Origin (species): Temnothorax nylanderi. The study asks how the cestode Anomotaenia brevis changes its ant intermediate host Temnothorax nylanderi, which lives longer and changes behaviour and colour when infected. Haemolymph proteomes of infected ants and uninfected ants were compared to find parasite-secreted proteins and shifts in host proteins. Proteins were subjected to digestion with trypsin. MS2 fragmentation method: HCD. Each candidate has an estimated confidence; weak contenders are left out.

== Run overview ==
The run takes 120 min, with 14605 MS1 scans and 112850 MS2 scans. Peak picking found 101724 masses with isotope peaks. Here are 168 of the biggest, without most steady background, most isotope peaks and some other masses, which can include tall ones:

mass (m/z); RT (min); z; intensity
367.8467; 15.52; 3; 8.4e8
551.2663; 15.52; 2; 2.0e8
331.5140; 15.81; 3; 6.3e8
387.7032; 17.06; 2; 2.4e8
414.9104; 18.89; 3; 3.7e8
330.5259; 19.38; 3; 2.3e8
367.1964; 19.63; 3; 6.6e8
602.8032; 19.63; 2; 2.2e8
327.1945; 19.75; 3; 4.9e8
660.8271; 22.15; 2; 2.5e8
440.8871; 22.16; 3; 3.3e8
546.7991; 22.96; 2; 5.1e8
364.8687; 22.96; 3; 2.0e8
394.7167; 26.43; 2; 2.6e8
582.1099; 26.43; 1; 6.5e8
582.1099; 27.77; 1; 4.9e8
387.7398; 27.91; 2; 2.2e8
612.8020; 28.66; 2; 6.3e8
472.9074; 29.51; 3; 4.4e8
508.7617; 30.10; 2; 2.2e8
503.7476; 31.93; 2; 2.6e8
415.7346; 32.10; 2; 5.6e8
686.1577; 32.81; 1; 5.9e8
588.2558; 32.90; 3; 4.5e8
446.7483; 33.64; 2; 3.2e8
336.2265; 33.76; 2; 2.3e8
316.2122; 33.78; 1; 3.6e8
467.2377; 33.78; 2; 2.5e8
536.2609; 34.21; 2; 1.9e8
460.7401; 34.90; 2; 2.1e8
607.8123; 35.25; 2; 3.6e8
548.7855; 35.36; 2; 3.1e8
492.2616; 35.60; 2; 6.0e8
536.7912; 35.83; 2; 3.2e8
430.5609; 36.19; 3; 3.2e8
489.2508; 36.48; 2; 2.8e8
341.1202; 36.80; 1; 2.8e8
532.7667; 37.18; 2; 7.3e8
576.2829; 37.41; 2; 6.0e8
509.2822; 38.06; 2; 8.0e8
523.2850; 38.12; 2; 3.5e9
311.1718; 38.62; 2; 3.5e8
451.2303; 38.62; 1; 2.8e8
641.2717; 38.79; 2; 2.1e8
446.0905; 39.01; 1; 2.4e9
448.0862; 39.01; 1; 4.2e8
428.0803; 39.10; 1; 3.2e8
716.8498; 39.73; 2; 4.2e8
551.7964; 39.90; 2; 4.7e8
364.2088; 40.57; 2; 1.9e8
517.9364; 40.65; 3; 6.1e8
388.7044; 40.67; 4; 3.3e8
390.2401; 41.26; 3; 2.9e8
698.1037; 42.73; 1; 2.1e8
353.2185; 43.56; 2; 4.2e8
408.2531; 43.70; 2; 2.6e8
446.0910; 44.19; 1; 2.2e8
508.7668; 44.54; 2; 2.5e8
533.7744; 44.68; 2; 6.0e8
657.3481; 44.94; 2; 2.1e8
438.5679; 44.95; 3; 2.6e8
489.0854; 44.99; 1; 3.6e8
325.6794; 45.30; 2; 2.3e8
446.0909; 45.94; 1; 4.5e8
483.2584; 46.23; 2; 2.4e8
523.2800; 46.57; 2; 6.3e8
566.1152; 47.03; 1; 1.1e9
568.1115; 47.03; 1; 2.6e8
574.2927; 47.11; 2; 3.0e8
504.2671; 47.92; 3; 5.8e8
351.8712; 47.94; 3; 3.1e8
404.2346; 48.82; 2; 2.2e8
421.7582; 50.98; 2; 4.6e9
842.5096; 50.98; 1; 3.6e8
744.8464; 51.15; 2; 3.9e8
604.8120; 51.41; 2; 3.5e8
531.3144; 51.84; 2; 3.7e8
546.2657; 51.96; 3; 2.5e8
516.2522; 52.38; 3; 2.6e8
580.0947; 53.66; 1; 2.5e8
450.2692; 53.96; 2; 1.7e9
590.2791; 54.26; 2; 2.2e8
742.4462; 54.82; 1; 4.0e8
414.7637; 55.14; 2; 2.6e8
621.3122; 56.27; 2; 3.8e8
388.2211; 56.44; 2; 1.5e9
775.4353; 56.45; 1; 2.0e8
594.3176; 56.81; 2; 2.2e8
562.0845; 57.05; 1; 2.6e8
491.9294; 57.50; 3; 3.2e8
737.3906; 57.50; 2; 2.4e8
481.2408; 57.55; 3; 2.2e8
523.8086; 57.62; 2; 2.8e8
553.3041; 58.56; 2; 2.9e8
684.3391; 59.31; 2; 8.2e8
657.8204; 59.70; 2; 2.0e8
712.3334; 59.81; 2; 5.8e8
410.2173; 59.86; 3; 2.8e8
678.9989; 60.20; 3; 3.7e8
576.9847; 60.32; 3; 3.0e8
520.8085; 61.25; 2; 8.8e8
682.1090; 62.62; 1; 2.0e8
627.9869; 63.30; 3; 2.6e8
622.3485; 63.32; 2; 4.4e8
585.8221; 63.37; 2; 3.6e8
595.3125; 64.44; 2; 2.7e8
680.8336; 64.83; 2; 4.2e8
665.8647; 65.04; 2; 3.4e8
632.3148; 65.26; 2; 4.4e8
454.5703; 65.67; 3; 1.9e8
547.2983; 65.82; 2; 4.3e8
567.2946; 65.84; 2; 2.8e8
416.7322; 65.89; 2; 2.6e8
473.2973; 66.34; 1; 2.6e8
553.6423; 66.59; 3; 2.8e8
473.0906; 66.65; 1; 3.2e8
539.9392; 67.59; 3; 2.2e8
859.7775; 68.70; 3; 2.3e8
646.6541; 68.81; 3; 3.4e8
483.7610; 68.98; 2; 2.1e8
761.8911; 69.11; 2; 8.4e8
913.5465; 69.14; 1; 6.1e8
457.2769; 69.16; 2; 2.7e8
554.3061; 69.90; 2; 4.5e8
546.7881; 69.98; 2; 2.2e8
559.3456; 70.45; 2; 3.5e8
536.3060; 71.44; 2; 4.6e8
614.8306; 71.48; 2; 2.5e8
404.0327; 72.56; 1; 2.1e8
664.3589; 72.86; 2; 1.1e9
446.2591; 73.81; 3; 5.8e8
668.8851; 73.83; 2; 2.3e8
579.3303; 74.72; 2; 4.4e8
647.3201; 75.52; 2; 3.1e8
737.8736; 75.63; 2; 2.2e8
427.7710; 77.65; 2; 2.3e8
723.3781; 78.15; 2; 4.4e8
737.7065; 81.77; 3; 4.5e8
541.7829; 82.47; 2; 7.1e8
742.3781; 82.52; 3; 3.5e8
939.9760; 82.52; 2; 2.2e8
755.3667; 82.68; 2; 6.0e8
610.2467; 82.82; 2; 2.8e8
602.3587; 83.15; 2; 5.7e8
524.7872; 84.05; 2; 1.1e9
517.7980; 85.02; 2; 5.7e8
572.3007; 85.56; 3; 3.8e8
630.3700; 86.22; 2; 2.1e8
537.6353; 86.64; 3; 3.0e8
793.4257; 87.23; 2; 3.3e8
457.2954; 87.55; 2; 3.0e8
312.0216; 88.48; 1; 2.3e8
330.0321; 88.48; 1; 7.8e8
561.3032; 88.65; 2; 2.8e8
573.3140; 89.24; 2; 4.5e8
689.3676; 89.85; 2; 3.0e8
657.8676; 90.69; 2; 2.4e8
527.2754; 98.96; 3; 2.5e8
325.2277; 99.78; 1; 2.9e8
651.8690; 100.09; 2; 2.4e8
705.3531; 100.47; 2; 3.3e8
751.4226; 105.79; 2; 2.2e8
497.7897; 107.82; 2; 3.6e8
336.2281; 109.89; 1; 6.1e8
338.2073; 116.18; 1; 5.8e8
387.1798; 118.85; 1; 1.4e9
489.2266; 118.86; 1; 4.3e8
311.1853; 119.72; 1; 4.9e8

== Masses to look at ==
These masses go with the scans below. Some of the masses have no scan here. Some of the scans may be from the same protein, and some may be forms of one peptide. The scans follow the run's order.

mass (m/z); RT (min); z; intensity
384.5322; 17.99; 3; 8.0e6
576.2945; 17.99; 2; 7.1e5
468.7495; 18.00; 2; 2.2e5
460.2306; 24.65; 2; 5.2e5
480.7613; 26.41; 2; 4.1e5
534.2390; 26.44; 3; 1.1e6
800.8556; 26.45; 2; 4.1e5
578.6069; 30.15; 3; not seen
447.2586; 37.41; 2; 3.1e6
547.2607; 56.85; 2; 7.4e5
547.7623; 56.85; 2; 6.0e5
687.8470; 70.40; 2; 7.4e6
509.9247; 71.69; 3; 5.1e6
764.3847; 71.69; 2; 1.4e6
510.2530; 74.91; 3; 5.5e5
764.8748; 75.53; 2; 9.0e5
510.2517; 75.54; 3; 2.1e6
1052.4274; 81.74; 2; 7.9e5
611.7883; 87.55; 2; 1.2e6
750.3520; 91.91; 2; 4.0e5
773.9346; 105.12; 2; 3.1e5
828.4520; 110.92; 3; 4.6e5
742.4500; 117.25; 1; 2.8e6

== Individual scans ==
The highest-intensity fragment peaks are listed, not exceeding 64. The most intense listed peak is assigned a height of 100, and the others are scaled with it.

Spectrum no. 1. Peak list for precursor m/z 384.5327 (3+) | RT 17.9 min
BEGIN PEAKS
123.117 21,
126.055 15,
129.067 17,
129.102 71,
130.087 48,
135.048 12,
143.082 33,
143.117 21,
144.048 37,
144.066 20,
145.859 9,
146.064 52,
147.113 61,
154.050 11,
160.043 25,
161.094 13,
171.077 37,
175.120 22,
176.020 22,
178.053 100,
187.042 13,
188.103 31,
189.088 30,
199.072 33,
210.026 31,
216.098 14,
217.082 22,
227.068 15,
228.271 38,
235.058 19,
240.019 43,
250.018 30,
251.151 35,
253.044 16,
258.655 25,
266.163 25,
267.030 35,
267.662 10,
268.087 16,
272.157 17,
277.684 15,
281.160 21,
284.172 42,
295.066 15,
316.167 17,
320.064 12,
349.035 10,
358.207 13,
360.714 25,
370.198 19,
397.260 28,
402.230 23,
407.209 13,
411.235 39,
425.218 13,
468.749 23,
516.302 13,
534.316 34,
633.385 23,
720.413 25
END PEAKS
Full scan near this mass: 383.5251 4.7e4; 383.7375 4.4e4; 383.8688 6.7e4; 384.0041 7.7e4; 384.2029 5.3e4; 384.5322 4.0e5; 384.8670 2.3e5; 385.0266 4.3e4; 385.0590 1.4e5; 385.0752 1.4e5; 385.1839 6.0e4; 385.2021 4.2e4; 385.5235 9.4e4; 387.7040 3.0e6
Top hit: NTDTSVHLHK
Match probability: 0.99
Labelled peaks: y1-H2O (129.102); y1 (147.113); y1-NH3 (130.087); y2 (284.172); y7^2 (411.235); y4 (534.316); b2-NH3 (199.072); a2 (188.103); y3 (397.260); y6^2 (360.714); y6 (720.413); y2-H2O (266.163); y7-H2O^2 (402.230); y5 (633.385); y8^2 (468.749); b2 (216.098); y4-H2O (516.302); int(TSVH) (425.218); y4^2 (267.662)

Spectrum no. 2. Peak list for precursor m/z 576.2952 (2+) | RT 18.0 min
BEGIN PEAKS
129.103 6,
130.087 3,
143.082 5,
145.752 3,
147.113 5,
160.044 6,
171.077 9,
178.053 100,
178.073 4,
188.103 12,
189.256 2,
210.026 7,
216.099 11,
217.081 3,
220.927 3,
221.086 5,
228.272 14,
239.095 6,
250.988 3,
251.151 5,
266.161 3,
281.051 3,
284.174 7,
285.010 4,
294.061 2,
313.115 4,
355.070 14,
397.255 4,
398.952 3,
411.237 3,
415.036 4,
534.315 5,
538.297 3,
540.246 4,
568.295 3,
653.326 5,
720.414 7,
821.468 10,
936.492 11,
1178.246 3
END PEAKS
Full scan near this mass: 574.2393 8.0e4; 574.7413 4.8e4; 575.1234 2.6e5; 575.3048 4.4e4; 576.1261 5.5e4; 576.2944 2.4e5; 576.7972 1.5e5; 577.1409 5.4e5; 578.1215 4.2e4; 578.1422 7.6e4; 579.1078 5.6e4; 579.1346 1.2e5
Same neutral mass as scan 1, at another charge and at about the same time. Shared peaks include that scan's b2, y1, y2, y3, y4, y6 and y7^2.
Top hit: NTDTSVHLHK
Match probability: 0.99
Labelled peaks: a2 (188.103); b2 (216.099); y8 (936.492); y7 (821.468); y6 (720.414); y2 (284.174); y1-H2O (129.103); y4 (534.315); y1 (147.113); b3-H2O (313.115); y3 (397.255); y1-NH3 (130.087); y7^2 (411.237); y2-H2O (266.161)

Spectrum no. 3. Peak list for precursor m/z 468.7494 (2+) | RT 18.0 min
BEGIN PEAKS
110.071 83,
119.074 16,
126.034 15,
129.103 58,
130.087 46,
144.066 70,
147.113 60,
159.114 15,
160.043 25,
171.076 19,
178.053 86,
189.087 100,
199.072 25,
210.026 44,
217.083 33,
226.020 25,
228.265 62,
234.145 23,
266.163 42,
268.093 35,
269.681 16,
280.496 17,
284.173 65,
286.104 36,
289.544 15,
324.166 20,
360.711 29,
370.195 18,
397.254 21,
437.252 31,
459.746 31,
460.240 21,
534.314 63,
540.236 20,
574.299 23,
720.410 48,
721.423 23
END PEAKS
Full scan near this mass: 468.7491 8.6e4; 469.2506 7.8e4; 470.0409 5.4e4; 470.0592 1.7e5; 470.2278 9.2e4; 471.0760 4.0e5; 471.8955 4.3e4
Relative to scan 2, the neutral mass is about 215.09 Da lighter. The two peak together, so the shorter may have broken off the longer in the ion source. The peaks in common include that scan's y1, y2, y3, y4 and y6.
Top hit: DTSVHLHK
Match probability: 0.99
Labelled peaks: a2 (189.087); Imm-H (110.071); y2 (284.173); y4 (534.314); y1 (147.113); y1-H2O (129.103); y6 (720.410); y1-NH3 (130.087); y2-H2O (266.163); b3-H2O (286.104); b2 (217.083); p-H2O^2 (459.746); int(SVHL) (437.252); y6^2 (360.711); b2-H2O (199.072); y3 (397.254); p-NH3^2 (460.240); b5 (540.236); int(SVH) (324.166)

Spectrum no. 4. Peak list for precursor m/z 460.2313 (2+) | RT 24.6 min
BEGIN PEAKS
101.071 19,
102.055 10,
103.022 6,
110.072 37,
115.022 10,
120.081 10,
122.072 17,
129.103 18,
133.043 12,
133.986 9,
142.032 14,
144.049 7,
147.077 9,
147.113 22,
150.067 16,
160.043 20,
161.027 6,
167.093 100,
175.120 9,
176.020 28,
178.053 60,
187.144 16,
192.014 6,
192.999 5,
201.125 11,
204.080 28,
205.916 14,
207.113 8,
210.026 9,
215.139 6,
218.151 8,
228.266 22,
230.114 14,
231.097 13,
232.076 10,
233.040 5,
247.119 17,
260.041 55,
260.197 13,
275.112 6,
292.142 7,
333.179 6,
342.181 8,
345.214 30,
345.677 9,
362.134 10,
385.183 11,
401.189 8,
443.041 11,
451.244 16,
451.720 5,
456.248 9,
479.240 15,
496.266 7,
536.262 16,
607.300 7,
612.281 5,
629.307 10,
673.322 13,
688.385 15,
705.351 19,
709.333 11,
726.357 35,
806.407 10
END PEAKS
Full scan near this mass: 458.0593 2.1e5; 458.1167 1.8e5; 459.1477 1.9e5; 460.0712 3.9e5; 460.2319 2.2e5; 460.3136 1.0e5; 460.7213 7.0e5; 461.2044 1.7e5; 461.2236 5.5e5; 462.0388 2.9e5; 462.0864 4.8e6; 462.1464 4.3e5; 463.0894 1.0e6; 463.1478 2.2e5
Top hit: C[Carbamidomethyl]ATIEPTK
Match probability: 0.85
Labelled peaks: y3 (345.214); a2 (204.080); y1 (147.113); y1-H2O (129.103); y6 (688.385); a1 (133.043); Imm-E (102.055); b2 (232.076); y4-H2O (456.248); p-NH3^2 (451.720)

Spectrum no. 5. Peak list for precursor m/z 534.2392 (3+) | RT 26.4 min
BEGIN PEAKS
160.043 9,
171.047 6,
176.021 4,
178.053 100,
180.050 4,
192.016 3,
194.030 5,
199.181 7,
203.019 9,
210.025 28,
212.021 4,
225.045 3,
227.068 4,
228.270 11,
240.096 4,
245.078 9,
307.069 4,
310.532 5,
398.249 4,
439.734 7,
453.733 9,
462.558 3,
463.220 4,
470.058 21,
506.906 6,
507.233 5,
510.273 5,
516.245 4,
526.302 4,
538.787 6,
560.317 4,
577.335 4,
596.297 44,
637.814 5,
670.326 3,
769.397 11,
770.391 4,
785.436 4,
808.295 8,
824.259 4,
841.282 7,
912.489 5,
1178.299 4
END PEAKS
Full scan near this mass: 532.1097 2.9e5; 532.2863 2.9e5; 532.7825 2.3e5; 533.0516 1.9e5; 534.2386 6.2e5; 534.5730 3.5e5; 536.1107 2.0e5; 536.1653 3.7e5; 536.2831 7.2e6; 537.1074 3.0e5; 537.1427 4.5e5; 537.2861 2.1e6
Top hit: RQLQQDHLGDM[Oxidation]ED
Match probability: 0.99
Labelled peaks: b10^2 (596.297); b6 (769.397); y2-H2O (245.078); b7^2 (453.733); b9^2 (538.787); b8^2 (510.273); b3 (398.249); b4 (526.302)

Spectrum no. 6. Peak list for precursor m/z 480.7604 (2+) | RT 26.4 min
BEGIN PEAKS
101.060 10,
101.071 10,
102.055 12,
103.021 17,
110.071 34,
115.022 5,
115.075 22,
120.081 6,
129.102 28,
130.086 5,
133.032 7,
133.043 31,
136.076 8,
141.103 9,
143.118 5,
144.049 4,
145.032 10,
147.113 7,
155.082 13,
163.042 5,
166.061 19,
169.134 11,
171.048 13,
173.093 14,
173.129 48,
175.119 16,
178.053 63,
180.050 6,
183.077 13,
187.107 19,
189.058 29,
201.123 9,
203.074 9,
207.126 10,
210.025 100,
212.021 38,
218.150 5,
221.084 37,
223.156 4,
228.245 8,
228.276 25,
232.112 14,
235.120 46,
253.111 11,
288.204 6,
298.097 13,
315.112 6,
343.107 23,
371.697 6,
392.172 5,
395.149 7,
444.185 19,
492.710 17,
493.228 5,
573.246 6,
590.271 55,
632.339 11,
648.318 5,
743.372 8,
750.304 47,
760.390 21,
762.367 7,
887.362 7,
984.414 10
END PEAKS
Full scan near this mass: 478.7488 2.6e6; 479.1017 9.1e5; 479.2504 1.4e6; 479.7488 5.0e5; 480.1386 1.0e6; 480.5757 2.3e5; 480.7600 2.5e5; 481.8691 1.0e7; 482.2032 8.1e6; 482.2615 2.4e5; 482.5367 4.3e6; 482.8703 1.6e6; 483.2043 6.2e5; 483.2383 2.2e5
Top hit: TVQTNELR
Match probability: 0.55
Labelled peaks: a2 (173.129); y6 (760.390); y1 (175.119); Imm-E (102.055); y5 (632.339); Imm-Q (101.071); b2 (201.123); y6-NH3 (743.372); y6-H2O^2 (371.697); y2 (288.204)

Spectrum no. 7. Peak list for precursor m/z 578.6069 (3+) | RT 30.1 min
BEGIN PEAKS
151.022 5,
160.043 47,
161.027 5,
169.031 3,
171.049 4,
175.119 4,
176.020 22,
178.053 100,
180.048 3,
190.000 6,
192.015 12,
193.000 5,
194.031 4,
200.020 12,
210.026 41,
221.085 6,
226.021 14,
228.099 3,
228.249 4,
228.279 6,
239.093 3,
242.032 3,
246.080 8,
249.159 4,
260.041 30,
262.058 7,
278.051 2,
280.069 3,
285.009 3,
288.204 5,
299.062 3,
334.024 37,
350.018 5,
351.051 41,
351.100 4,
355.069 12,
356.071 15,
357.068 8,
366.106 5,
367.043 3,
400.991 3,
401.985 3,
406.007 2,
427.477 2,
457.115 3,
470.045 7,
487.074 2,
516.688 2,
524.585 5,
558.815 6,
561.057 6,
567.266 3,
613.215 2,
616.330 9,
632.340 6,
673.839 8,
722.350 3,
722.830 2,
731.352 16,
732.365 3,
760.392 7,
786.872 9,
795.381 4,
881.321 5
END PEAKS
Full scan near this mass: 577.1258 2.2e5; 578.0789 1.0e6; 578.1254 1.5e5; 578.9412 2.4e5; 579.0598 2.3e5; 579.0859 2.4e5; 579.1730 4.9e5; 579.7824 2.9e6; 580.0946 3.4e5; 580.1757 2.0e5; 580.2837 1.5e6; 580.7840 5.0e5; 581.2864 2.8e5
Top hit: GSQDDDRTVQTNELR
Match probability: 0.90
Labelled peaks: y12^2 (731.352); y10^2 (616.330); y13-NH3^2 (786.872); y11^2 (673.839); y6 (760.392); y5 (632.340); y9^2 (558.815); y2 (288.204); y1 (175.119); y13^2 (795.381); y12-H2O^2 (722.350)

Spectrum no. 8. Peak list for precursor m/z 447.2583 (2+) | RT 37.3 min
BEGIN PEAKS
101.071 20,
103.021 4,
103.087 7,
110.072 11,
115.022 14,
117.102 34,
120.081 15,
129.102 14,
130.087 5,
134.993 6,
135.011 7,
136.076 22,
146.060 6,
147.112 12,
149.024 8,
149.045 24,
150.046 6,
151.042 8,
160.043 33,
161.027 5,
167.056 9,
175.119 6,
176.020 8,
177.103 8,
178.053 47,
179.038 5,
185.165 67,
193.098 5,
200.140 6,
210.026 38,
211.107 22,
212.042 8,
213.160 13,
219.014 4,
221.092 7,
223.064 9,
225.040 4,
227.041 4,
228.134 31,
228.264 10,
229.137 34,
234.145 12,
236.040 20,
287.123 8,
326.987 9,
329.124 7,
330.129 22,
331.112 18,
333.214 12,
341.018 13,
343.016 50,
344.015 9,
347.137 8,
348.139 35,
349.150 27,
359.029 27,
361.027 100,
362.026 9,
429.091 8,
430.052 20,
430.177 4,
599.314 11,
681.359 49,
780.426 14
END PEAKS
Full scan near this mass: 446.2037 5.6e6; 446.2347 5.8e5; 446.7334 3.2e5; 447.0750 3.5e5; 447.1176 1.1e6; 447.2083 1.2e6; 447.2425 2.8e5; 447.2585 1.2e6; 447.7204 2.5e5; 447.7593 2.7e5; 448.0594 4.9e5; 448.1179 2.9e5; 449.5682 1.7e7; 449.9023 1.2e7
Top hit: IVGYQVSK
Match probability: 0.99
Labelled peaks: a2 (185.165); y6 (681.359); Imm-Y (136.076); Imm-Q (101.071); y7 (780.426); y1-H2O (129.102); b2 (213.160); y2 (234.145); y1 (147.112); y3 (333.214); y1-NH3 (130.087)

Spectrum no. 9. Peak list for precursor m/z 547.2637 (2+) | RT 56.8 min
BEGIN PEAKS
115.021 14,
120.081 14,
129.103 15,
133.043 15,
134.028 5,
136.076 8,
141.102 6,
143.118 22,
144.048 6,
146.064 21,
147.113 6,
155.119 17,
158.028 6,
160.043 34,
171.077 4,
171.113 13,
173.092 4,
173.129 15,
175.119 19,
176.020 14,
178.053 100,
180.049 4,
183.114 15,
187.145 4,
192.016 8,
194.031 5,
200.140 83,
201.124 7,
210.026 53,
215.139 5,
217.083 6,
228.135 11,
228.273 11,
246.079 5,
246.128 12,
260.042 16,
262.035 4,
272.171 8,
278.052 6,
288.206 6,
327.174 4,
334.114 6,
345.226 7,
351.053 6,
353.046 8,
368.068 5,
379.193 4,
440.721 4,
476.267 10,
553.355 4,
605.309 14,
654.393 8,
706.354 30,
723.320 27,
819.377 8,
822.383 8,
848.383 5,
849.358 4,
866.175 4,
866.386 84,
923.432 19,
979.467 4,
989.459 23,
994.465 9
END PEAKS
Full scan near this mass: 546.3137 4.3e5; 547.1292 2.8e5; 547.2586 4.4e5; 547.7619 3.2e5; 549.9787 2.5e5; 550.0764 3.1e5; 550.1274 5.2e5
Top hit: NIC[Carbamidomethyl]TEMGIR
Match probability: 0.99
Labelled peaks: y7 (866.386); a2 (200.140); y6 (706.354); y1 (175.119); Imm-C(cam) (133.043); y5 (605.309); b2 (228.135); y4 (476.267); y3 (345.226); y2 (288.206); y7-H2O (848.383); y7-NH3 (849.358); y8 (979.467)

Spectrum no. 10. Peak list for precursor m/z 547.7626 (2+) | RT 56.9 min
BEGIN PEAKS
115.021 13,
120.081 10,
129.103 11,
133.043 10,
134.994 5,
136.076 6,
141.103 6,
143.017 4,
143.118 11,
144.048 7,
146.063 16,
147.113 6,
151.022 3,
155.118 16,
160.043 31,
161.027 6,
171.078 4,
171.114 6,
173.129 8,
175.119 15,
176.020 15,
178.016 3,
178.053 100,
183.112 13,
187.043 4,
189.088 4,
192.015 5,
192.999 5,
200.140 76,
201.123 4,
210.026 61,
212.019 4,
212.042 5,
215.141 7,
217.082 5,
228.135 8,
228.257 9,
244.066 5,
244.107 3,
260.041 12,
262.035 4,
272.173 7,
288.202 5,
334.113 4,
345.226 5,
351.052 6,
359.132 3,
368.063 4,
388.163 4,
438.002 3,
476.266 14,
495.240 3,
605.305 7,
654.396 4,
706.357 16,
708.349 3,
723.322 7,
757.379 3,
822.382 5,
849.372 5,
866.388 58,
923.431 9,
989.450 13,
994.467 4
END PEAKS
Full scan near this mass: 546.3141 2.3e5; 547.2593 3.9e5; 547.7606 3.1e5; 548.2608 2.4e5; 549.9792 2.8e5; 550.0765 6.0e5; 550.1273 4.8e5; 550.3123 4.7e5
Top hit: NIC[Carbamidomethyl]TEMGIR with an M+1 precursor
Match probability: 0.99
Labelled peaks: a2 (200.140); y7 (866.388); y6 (706.357); y1 (175.119); y4 (476.266); Imm-C(cam) (133.043); b2 (228.135); y5 (605.305); y2 (288.202); y3 (345.226); b3 (388.163)

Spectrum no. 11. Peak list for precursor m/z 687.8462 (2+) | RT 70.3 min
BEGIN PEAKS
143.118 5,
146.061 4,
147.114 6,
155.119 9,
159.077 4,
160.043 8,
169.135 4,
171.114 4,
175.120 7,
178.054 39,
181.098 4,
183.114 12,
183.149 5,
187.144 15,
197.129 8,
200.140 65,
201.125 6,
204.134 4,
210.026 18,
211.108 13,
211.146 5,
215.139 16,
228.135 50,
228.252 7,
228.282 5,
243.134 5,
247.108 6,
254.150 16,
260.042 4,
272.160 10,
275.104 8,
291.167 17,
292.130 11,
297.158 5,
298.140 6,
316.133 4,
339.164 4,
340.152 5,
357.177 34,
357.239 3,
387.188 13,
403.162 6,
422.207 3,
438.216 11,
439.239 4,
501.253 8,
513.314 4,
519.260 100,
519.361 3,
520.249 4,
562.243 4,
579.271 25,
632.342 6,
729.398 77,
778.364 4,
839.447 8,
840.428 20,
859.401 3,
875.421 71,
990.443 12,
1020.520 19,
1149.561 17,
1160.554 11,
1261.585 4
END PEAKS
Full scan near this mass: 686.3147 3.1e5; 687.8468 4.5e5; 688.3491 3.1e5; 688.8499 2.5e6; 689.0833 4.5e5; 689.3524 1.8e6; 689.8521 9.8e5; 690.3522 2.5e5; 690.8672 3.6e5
Top hit: ITGLDPAQPC[Carbamidomethyl]FR
Match probability: 0.99
Labelled peaks: y7 (875.421); y4 (579.271); b3-H2O (254.150); b2 (215.139); a2 (187.144); int(TGLD) (387.188); y8 (990.443); y10 (1160.554); y7^2 (438.216); b3 (272.160); b2-H2O (197.129); y1 (175.120); int(PAQ) (297.158); y6 (778.364); y4-NH3 (562.243); y11 (1261.585)

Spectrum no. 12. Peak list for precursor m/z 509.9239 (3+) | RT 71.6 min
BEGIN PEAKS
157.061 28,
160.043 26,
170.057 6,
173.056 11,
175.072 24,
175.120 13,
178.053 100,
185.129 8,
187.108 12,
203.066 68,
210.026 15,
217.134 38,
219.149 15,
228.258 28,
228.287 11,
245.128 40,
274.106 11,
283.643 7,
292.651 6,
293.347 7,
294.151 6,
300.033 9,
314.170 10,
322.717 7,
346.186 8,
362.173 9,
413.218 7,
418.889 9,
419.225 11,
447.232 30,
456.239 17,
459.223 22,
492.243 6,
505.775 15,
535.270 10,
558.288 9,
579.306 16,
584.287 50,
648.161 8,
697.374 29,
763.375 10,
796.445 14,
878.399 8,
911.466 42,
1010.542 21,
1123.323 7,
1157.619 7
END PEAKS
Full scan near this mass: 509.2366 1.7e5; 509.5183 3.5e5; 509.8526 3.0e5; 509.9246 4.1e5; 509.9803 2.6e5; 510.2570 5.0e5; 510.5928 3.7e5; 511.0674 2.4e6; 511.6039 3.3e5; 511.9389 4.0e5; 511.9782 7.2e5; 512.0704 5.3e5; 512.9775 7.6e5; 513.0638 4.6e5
Top hit: SDAPFVDVIHTNGR
Match probability: 0.99
Labelled peaks: b2 (203.066); y5 (584.287); y8 (911.466); int(PF) (245.128); int(PF-CO) (217.134); y4 (447.232); y6 (697.374); a2 (175.072); int(PFVD) (459.223); y9 (1010.542); y8^2 (456.239); y10^2 (579.306); y9^2 (505.775); y7 (796.445); y1 (175.120); y11^3 iso1 (419.225); b3 (274.106); int(VDV) (314.170); y11^3 (418.889); int(FVD) (362.173); y3 (346.186); y5-H2O^2 (283.643); y10 (1157.619); y5^2 (292.651)

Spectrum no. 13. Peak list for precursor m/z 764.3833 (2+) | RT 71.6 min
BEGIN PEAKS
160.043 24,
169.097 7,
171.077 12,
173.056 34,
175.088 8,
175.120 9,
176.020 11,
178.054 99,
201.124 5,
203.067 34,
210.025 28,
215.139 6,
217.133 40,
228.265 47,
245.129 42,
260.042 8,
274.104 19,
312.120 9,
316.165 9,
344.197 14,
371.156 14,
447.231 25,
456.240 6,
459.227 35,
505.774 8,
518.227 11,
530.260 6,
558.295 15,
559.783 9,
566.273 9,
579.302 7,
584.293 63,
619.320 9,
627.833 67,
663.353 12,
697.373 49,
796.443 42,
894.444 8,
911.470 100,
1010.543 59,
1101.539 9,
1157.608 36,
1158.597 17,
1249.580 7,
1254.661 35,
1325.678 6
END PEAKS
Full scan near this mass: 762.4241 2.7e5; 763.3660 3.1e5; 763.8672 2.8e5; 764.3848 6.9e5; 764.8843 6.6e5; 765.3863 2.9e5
The same neutral mass as scan 12, in a different charge state and at about the same time. Recurring here: scan 12's y6, y7, y8, y8^2, y9, y9^2, y10 and y10^2.
Top hit: SDAPFVDVIHTNGR
Match probability: 0.99
Labelled peaks: y8 (911.470); y11^2 (627.833); y5 (584.293); y9 (1010.543); y6 (697.373); y7 (796.443); int(PF) (245.129); int(PF-CO) (217.133); y10 (1157.608); int(PFVD) (459.227); y11 (1254.661); b2 (203.067); y4 (447.231); b3 (274.104); int(PFVDV) (558.295); b4 (371.156); int(PFV) (344.197); y12^2 (663.353); b5 (518.227); int(APF) (316.165); y11-NH3^2 (619.320); y1 (175.120); y8-NH3 (894.444); y9^2 (505.774); int(AP) (169.097); y10^2 (579.302); y8^2 (456.240)

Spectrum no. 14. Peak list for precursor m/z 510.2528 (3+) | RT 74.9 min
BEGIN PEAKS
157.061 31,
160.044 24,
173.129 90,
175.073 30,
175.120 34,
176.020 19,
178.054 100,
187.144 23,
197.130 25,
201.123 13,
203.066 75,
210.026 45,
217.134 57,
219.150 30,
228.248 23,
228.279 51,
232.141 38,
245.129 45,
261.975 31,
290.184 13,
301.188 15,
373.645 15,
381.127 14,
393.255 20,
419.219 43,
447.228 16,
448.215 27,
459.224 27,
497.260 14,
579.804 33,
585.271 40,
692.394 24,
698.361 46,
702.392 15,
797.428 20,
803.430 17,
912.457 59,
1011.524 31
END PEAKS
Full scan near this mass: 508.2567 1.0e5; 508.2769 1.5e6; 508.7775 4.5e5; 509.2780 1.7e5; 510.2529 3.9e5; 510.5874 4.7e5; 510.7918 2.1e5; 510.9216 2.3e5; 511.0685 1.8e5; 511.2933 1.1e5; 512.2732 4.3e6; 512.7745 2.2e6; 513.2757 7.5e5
Relative to scan 13, the neutral mass is about 0.98 Da heavier. The peaks in common include that scan's b2 and y1. Moved by the same mass: scan 13's y4 to 448.215, y5 to 585.271, y6 to 698.361, y7 to 797.428, y8 to 912.457.
Top hit: SDAPFVDVIHTN[Deamidated]GR
Match probability: 0.98
Labelled peaks: b2 (203.066); y8 (912.457); y6 (698.361); y11^3 (419.219); y5 (585.271); y2 (232.141); y1 (175.120); y10^2 (579.804); y9 (1011.524); a2 (175.073); y4 (448.215); int(PFVD) (459.224); y7 (797.428); y9-H2O^2 (497.260)

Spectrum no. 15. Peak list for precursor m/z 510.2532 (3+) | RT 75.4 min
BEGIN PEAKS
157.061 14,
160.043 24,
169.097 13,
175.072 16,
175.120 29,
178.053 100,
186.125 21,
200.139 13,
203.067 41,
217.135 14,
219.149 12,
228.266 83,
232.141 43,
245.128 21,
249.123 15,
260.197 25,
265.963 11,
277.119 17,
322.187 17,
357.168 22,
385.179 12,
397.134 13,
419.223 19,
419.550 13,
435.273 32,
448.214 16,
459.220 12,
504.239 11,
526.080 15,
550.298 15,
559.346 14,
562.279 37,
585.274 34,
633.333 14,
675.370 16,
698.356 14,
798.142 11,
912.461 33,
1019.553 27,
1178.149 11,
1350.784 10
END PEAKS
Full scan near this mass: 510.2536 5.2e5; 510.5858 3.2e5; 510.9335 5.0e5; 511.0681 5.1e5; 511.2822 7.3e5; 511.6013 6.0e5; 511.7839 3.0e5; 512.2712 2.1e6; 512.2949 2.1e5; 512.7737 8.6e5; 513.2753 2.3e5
Same precursor as scan 14. Shared peaks include scan 14's b2, y1, y2, y4, y5, y6, y8 and y11^3.
Top hit: SDAPFVDVIHTN[Deamidated]GR
Match probability: 0.99
Labelled peaks: y2 (232.141); b2 (203.067); y5 (585.274); y8 (912.461); y1 (175.120); y11^3 (419.223); a2 (175.072); y4 (448.214); y6 (698.356); p-H2O^3 (504.239)

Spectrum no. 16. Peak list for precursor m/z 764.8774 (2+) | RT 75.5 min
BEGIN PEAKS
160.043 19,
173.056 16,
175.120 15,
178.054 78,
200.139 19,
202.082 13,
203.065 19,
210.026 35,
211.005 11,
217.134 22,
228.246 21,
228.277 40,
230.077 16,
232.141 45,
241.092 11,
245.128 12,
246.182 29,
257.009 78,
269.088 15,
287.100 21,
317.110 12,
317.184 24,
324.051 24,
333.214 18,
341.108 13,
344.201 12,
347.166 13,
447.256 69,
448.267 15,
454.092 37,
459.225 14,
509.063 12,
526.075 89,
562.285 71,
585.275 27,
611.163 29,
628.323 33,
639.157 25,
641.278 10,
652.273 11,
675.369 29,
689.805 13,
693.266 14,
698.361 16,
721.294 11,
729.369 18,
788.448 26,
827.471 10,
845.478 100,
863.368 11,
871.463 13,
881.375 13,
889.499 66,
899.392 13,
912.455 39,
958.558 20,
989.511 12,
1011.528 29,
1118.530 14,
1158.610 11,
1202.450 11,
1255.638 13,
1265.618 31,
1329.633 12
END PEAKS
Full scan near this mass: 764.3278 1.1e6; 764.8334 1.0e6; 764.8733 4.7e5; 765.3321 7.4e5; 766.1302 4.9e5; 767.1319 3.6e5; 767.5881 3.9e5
Same neutral mass as scan 15, in a different charge state and at about the same time. Shared peaks include scan 15's b2, y1, y2, y5, y6 and y8.
Top hit: SDAPFVDVIHTN[Deamidated]GR
Match probability: 0.99
Labelled peaks: y2 (232.141); y8 (912.455); y11^2 (628.323); y9 (1011.528); y5 (585.275); b2 (203.065); y6 (698.361); y1 (175.120); y11 (1255.638); y3 (347.166); y10 (1158.610)

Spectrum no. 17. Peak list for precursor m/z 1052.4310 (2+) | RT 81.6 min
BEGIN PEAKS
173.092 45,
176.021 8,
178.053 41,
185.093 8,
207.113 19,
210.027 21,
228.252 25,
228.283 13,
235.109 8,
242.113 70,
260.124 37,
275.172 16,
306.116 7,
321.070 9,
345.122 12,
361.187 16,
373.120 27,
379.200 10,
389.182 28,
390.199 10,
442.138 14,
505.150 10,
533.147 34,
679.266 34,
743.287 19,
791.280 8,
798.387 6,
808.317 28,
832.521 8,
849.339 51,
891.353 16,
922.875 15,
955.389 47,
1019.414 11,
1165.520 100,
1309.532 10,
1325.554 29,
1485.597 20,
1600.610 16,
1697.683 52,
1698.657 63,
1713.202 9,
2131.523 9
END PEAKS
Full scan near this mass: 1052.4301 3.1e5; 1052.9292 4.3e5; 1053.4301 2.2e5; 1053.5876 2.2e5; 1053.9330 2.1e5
Top hit: TASFPDC[Carbamidomethyl]C[Carbamidomethyl]PIFEC[Carbamidomethyl]EDGAK
Match probability: 0.99
Labelled peaks: y10 (1165.520); b3-H2O (242.113); y14 (1697.683); y14^2 (849.339); y8 (955.389); b2 (173.092); b3 (260.124); y6 (679.266); int(PDC[Carbamidomethyl]C[Carbamidomethyl]) (533.147); y11 (1325.554); y7 (808.317); b4-H2O (389.182); int(PDC[Carbamidomethyl]) (373.120); y12 (1485.597); int(SF-CO) (207.113); y12^2 (743.287); y3 (275.172); y13 (1600.610); y15^2 (922.875); y4 (390.199); int(C[Carbamidomethyl]C[Carbamidomethyl]) (321.070); int(SF) (235.109); y7-NH3 (791.280)

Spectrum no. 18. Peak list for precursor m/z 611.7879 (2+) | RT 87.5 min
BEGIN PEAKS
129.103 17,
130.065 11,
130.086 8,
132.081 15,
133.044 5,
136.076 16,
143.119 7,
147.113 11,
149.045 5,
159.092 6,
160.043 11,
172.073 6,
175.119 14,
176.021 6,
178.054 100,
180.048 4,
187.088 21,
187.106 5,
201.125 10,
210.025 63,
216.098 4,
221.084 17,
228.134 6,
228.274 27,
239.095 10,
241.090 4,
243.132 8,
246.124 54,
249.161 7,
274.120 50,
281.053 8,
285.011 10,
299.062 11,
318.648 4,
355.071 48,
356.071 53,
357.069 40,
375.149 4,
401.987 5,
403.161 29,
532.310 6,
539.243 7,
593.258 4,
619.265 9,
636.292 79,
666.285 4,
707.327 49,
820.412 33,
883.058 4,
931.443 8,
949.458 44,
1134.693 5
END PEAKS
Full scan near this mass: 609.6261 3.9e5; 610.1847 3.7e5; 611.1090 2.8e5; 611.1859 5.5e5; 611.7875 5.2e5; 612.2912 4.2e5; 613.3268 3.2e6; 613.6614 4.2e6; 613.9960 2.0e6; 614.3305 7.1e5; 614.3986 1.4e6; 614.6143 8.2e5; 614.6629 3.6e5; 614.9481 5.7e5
Top hit: SWELAPFC[Carbamidomethyl]GR
Match probability: 0.99
Labelled peaks: y5 (636.292); a2 (246.124); b2 (274.120); y6 (707.327); y8 (949.458); y7 (820.412); b3 (403.161); y1 (175.119); y5-NH3 (619.265); y8-H2O (931.443); y4 (539.243); Imm-W (159.092); Imm-C(cam) (133.044); y5^2 (318.648); y3-NH3 (375.149)

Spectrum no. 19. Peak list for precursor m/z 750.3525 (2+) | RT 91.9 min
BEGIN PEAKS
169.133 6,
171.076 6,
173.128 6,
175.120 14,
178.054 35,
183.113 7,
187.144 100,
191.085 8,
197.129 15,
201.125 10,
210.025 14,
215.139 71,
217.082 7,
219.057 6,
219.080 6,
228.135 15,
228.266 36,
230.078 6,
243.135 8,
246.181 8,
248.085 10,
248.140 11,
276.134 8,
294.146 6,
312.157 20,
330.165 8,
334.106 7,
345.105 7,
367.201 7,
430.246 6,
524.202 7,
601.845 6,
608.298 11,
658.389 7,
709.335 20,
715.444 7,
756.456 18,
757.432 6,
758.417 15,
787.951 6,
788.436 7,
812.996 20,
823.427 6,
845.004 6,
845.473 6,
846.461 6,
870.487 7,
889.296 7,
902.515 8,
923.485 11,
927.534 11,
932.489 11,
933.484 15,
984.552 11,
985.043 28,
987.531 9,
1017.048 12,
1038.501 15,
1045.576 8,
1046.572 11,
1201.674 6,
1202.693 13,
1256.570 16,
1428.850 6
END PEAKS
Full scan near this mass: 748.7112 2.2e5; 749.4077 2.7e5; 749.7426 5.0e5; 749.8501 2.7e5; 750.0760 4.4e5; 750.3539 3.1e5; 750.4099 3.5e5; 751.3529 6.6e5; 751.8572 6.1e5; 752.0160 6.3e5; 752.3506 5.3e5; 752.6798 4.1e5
Top hit: no peptide assigned

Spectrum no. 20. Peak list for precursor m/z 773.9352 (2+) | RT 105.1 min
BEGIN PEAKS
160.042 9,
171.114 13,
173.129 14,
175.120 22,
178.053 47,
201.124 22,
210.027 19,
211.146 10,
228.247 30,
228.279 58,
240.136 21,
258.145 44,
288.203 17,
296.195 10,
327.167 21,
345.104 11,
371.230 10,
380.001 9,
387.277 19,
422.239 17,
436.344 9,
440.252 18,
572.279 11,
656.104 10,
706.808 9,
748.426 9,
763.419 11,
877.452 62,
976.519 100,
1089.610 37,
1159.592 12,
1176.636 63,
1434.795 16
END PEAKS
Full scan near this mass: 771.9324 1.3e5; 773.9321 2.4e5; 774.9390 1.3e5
Top hit: IGSLSIVNNFDVLR
Match probability: 0.99
Labelled peaks: y8 (976.519); y10 (1176.636); y7 (877.452); b3 (258.145); y9 (1089.610); int(SL) (201.124); y1 (175.120); b3-H2O (240.136); y3 (387.277); b5-H2O (440.252); y2 (288.203); int(SL-CO) (173.129); b2 (171.114); y10-NH3 (1159.592); y6 (763.419); b4 (371.230)

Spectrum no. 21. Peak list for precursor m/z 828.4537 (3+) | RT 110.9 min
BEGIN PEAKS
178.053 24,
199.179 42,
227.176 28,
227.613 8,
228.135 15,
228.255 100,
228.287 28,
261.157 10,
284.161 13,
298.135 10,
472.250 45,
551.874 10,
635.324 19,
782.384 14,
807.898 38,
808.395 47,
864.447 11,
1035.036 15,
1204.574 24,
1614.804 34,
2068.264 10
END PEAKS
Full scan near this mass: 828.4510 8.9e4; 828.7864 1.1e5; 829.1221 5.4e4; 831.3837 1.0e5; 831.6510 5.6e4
Top hit: LLTSLGLGLPEAIGHIDFYPNGGK with an M+1 precursor
Match probability: 0.90
Labelled peaks: y15^2 iso1 (808.395); y5 (472.250); a2 (199.179); y15^2 (807.898); y15 (1614.804); b2 (227.176); y11 (1204.574); y6 (635.324); int(GLG) (228.135); y7 (782.384); y16^2 (864.447); y3 (261.157)

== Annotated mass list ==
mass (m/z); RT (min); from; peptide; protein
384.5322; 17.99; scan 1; NTDTSVHLHK; Exosome complex component 10 homolog (A0A6J1PIN2)
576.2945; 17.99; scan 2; NTDTSVHLHK; Exosome complex component 10 homolog (A0A6J1PIN2)
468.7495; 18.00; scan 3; DTSVHLHK; Exosome complex component 10 homolog (A0A6J1PIN2)
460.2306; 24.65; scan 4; C[Carbamidomethyl]ATIEPTK; Uncharacterized protein LOC112462525 (A0A6J1QT40)
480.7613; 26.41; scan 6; TVQTNELR (uncertain); Diuretic hormone 44 (A0A6J1QDA3), if the peptide is right
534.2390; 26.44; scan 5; RQLQQDHLGDM[Oxidation]ED; a variant or close relative of Exosome complex component 10 homolog (A0A6J1PIN2)
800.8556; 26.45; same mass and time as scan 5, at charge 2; RQLQQDHLGDM[Oxidation]ED; a variant or close relative of Exosome complex component 10 homolog (A0A6J1PIN2)
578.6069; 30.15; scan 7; GSQDDDRTVQTNELR; Diuretic hormone 44 (A0A6J1QDA3)
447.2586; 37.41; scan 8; IVGYQVSK; Exosome complex component 10 homolog (A0A6J1PIN2)
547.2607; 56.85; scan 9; NIC[Carbamidomethyl]TEMGIR; Exosome complex component 10 homolog (A0A6J1PIN2)
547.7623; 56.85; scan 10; NIC[Carbamidomethyl]TEMGIR with an M+1 precursor; Exosome complex component 10 homolog (A0A6J1PIN2)
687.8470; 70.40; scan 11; ITGLDPAQPC[Carbamidomethyl]FR; Exosome complex component 10 homolog (A0A6J1PIN2)
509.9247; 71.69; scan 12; SDAPFVDVIHTNGR; Exosome complex component 10 homolog (A0A6J1PIN2)
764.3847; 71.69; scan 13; SDAPFVDVIHTNGR; Exosome complex component 10 homolog (A0A6J1PIN2)
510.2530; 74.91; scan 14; SDAPFVDVIHTN[Deamidated]GR; Exosome complex component 10 homolog (A0A6J1PIN2)
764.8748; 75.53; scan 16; SDAPFVDVIHTN[Deamidated]GR; Exosome complex component 10 homolog (A0A6J1PIN2)
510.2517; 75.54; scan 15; SDAPFVDVIHTN[Deamidated]GR; Exosome complex component 10 homolog (A0A6J1PIN2)
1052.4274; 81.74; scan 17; TASFPDC[Carbamidomethyl]C[Carbamidomethyl]PIFEC[Carbamidomethyl]EDGAK; Uncharacterized protein LOC112462525 (A0A6J1QT40)
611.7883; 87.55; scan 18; SWELAPFC[Carbamidomethyl]GR; Uncharacterized protein LOC112462525 (A0A6J1QT40)
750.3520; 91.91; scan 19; unassigned; -
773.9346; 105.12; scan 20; IGSLSIVNNFDVLR; Diuretic hormone 44 (A0A6J1QDA3)
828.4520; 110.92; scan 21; LLTSLGLGLPEAIGHIDFYPNGGK with an M+1 precursor; Exosome complex component 10 homolog (A0A6J1PIN2)
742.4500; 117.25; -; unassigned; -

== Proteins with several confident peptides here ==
- Scans 1, 2, 3, 5, 8, 9, 10, 11, 12, 13, 14, 15, 16 and 21: 8 peptides of Exosome complex component 10 homolog (LOC112452981, A0A6J1PIN2, Temnothorax curvispinosus) or of its close relatives.
- Scans 4, 17 and 18: 3 peptides of Uncharacterized protein LOC112462525 (LOC112462525, A0A6J1QT40, Temnothorax curvispinosus). These scans cover residues 51-68 and 107-124 of its 153 residues.
- Scans 7 and 20: 2 peptides of Diuretic hormone 44 (LOC112460074, A0A6J1QDA3, Temnothorax curvispinosus). These scans cover residues 127-140 and 210-224 of its 227 residues. Scan 6 may belong here too.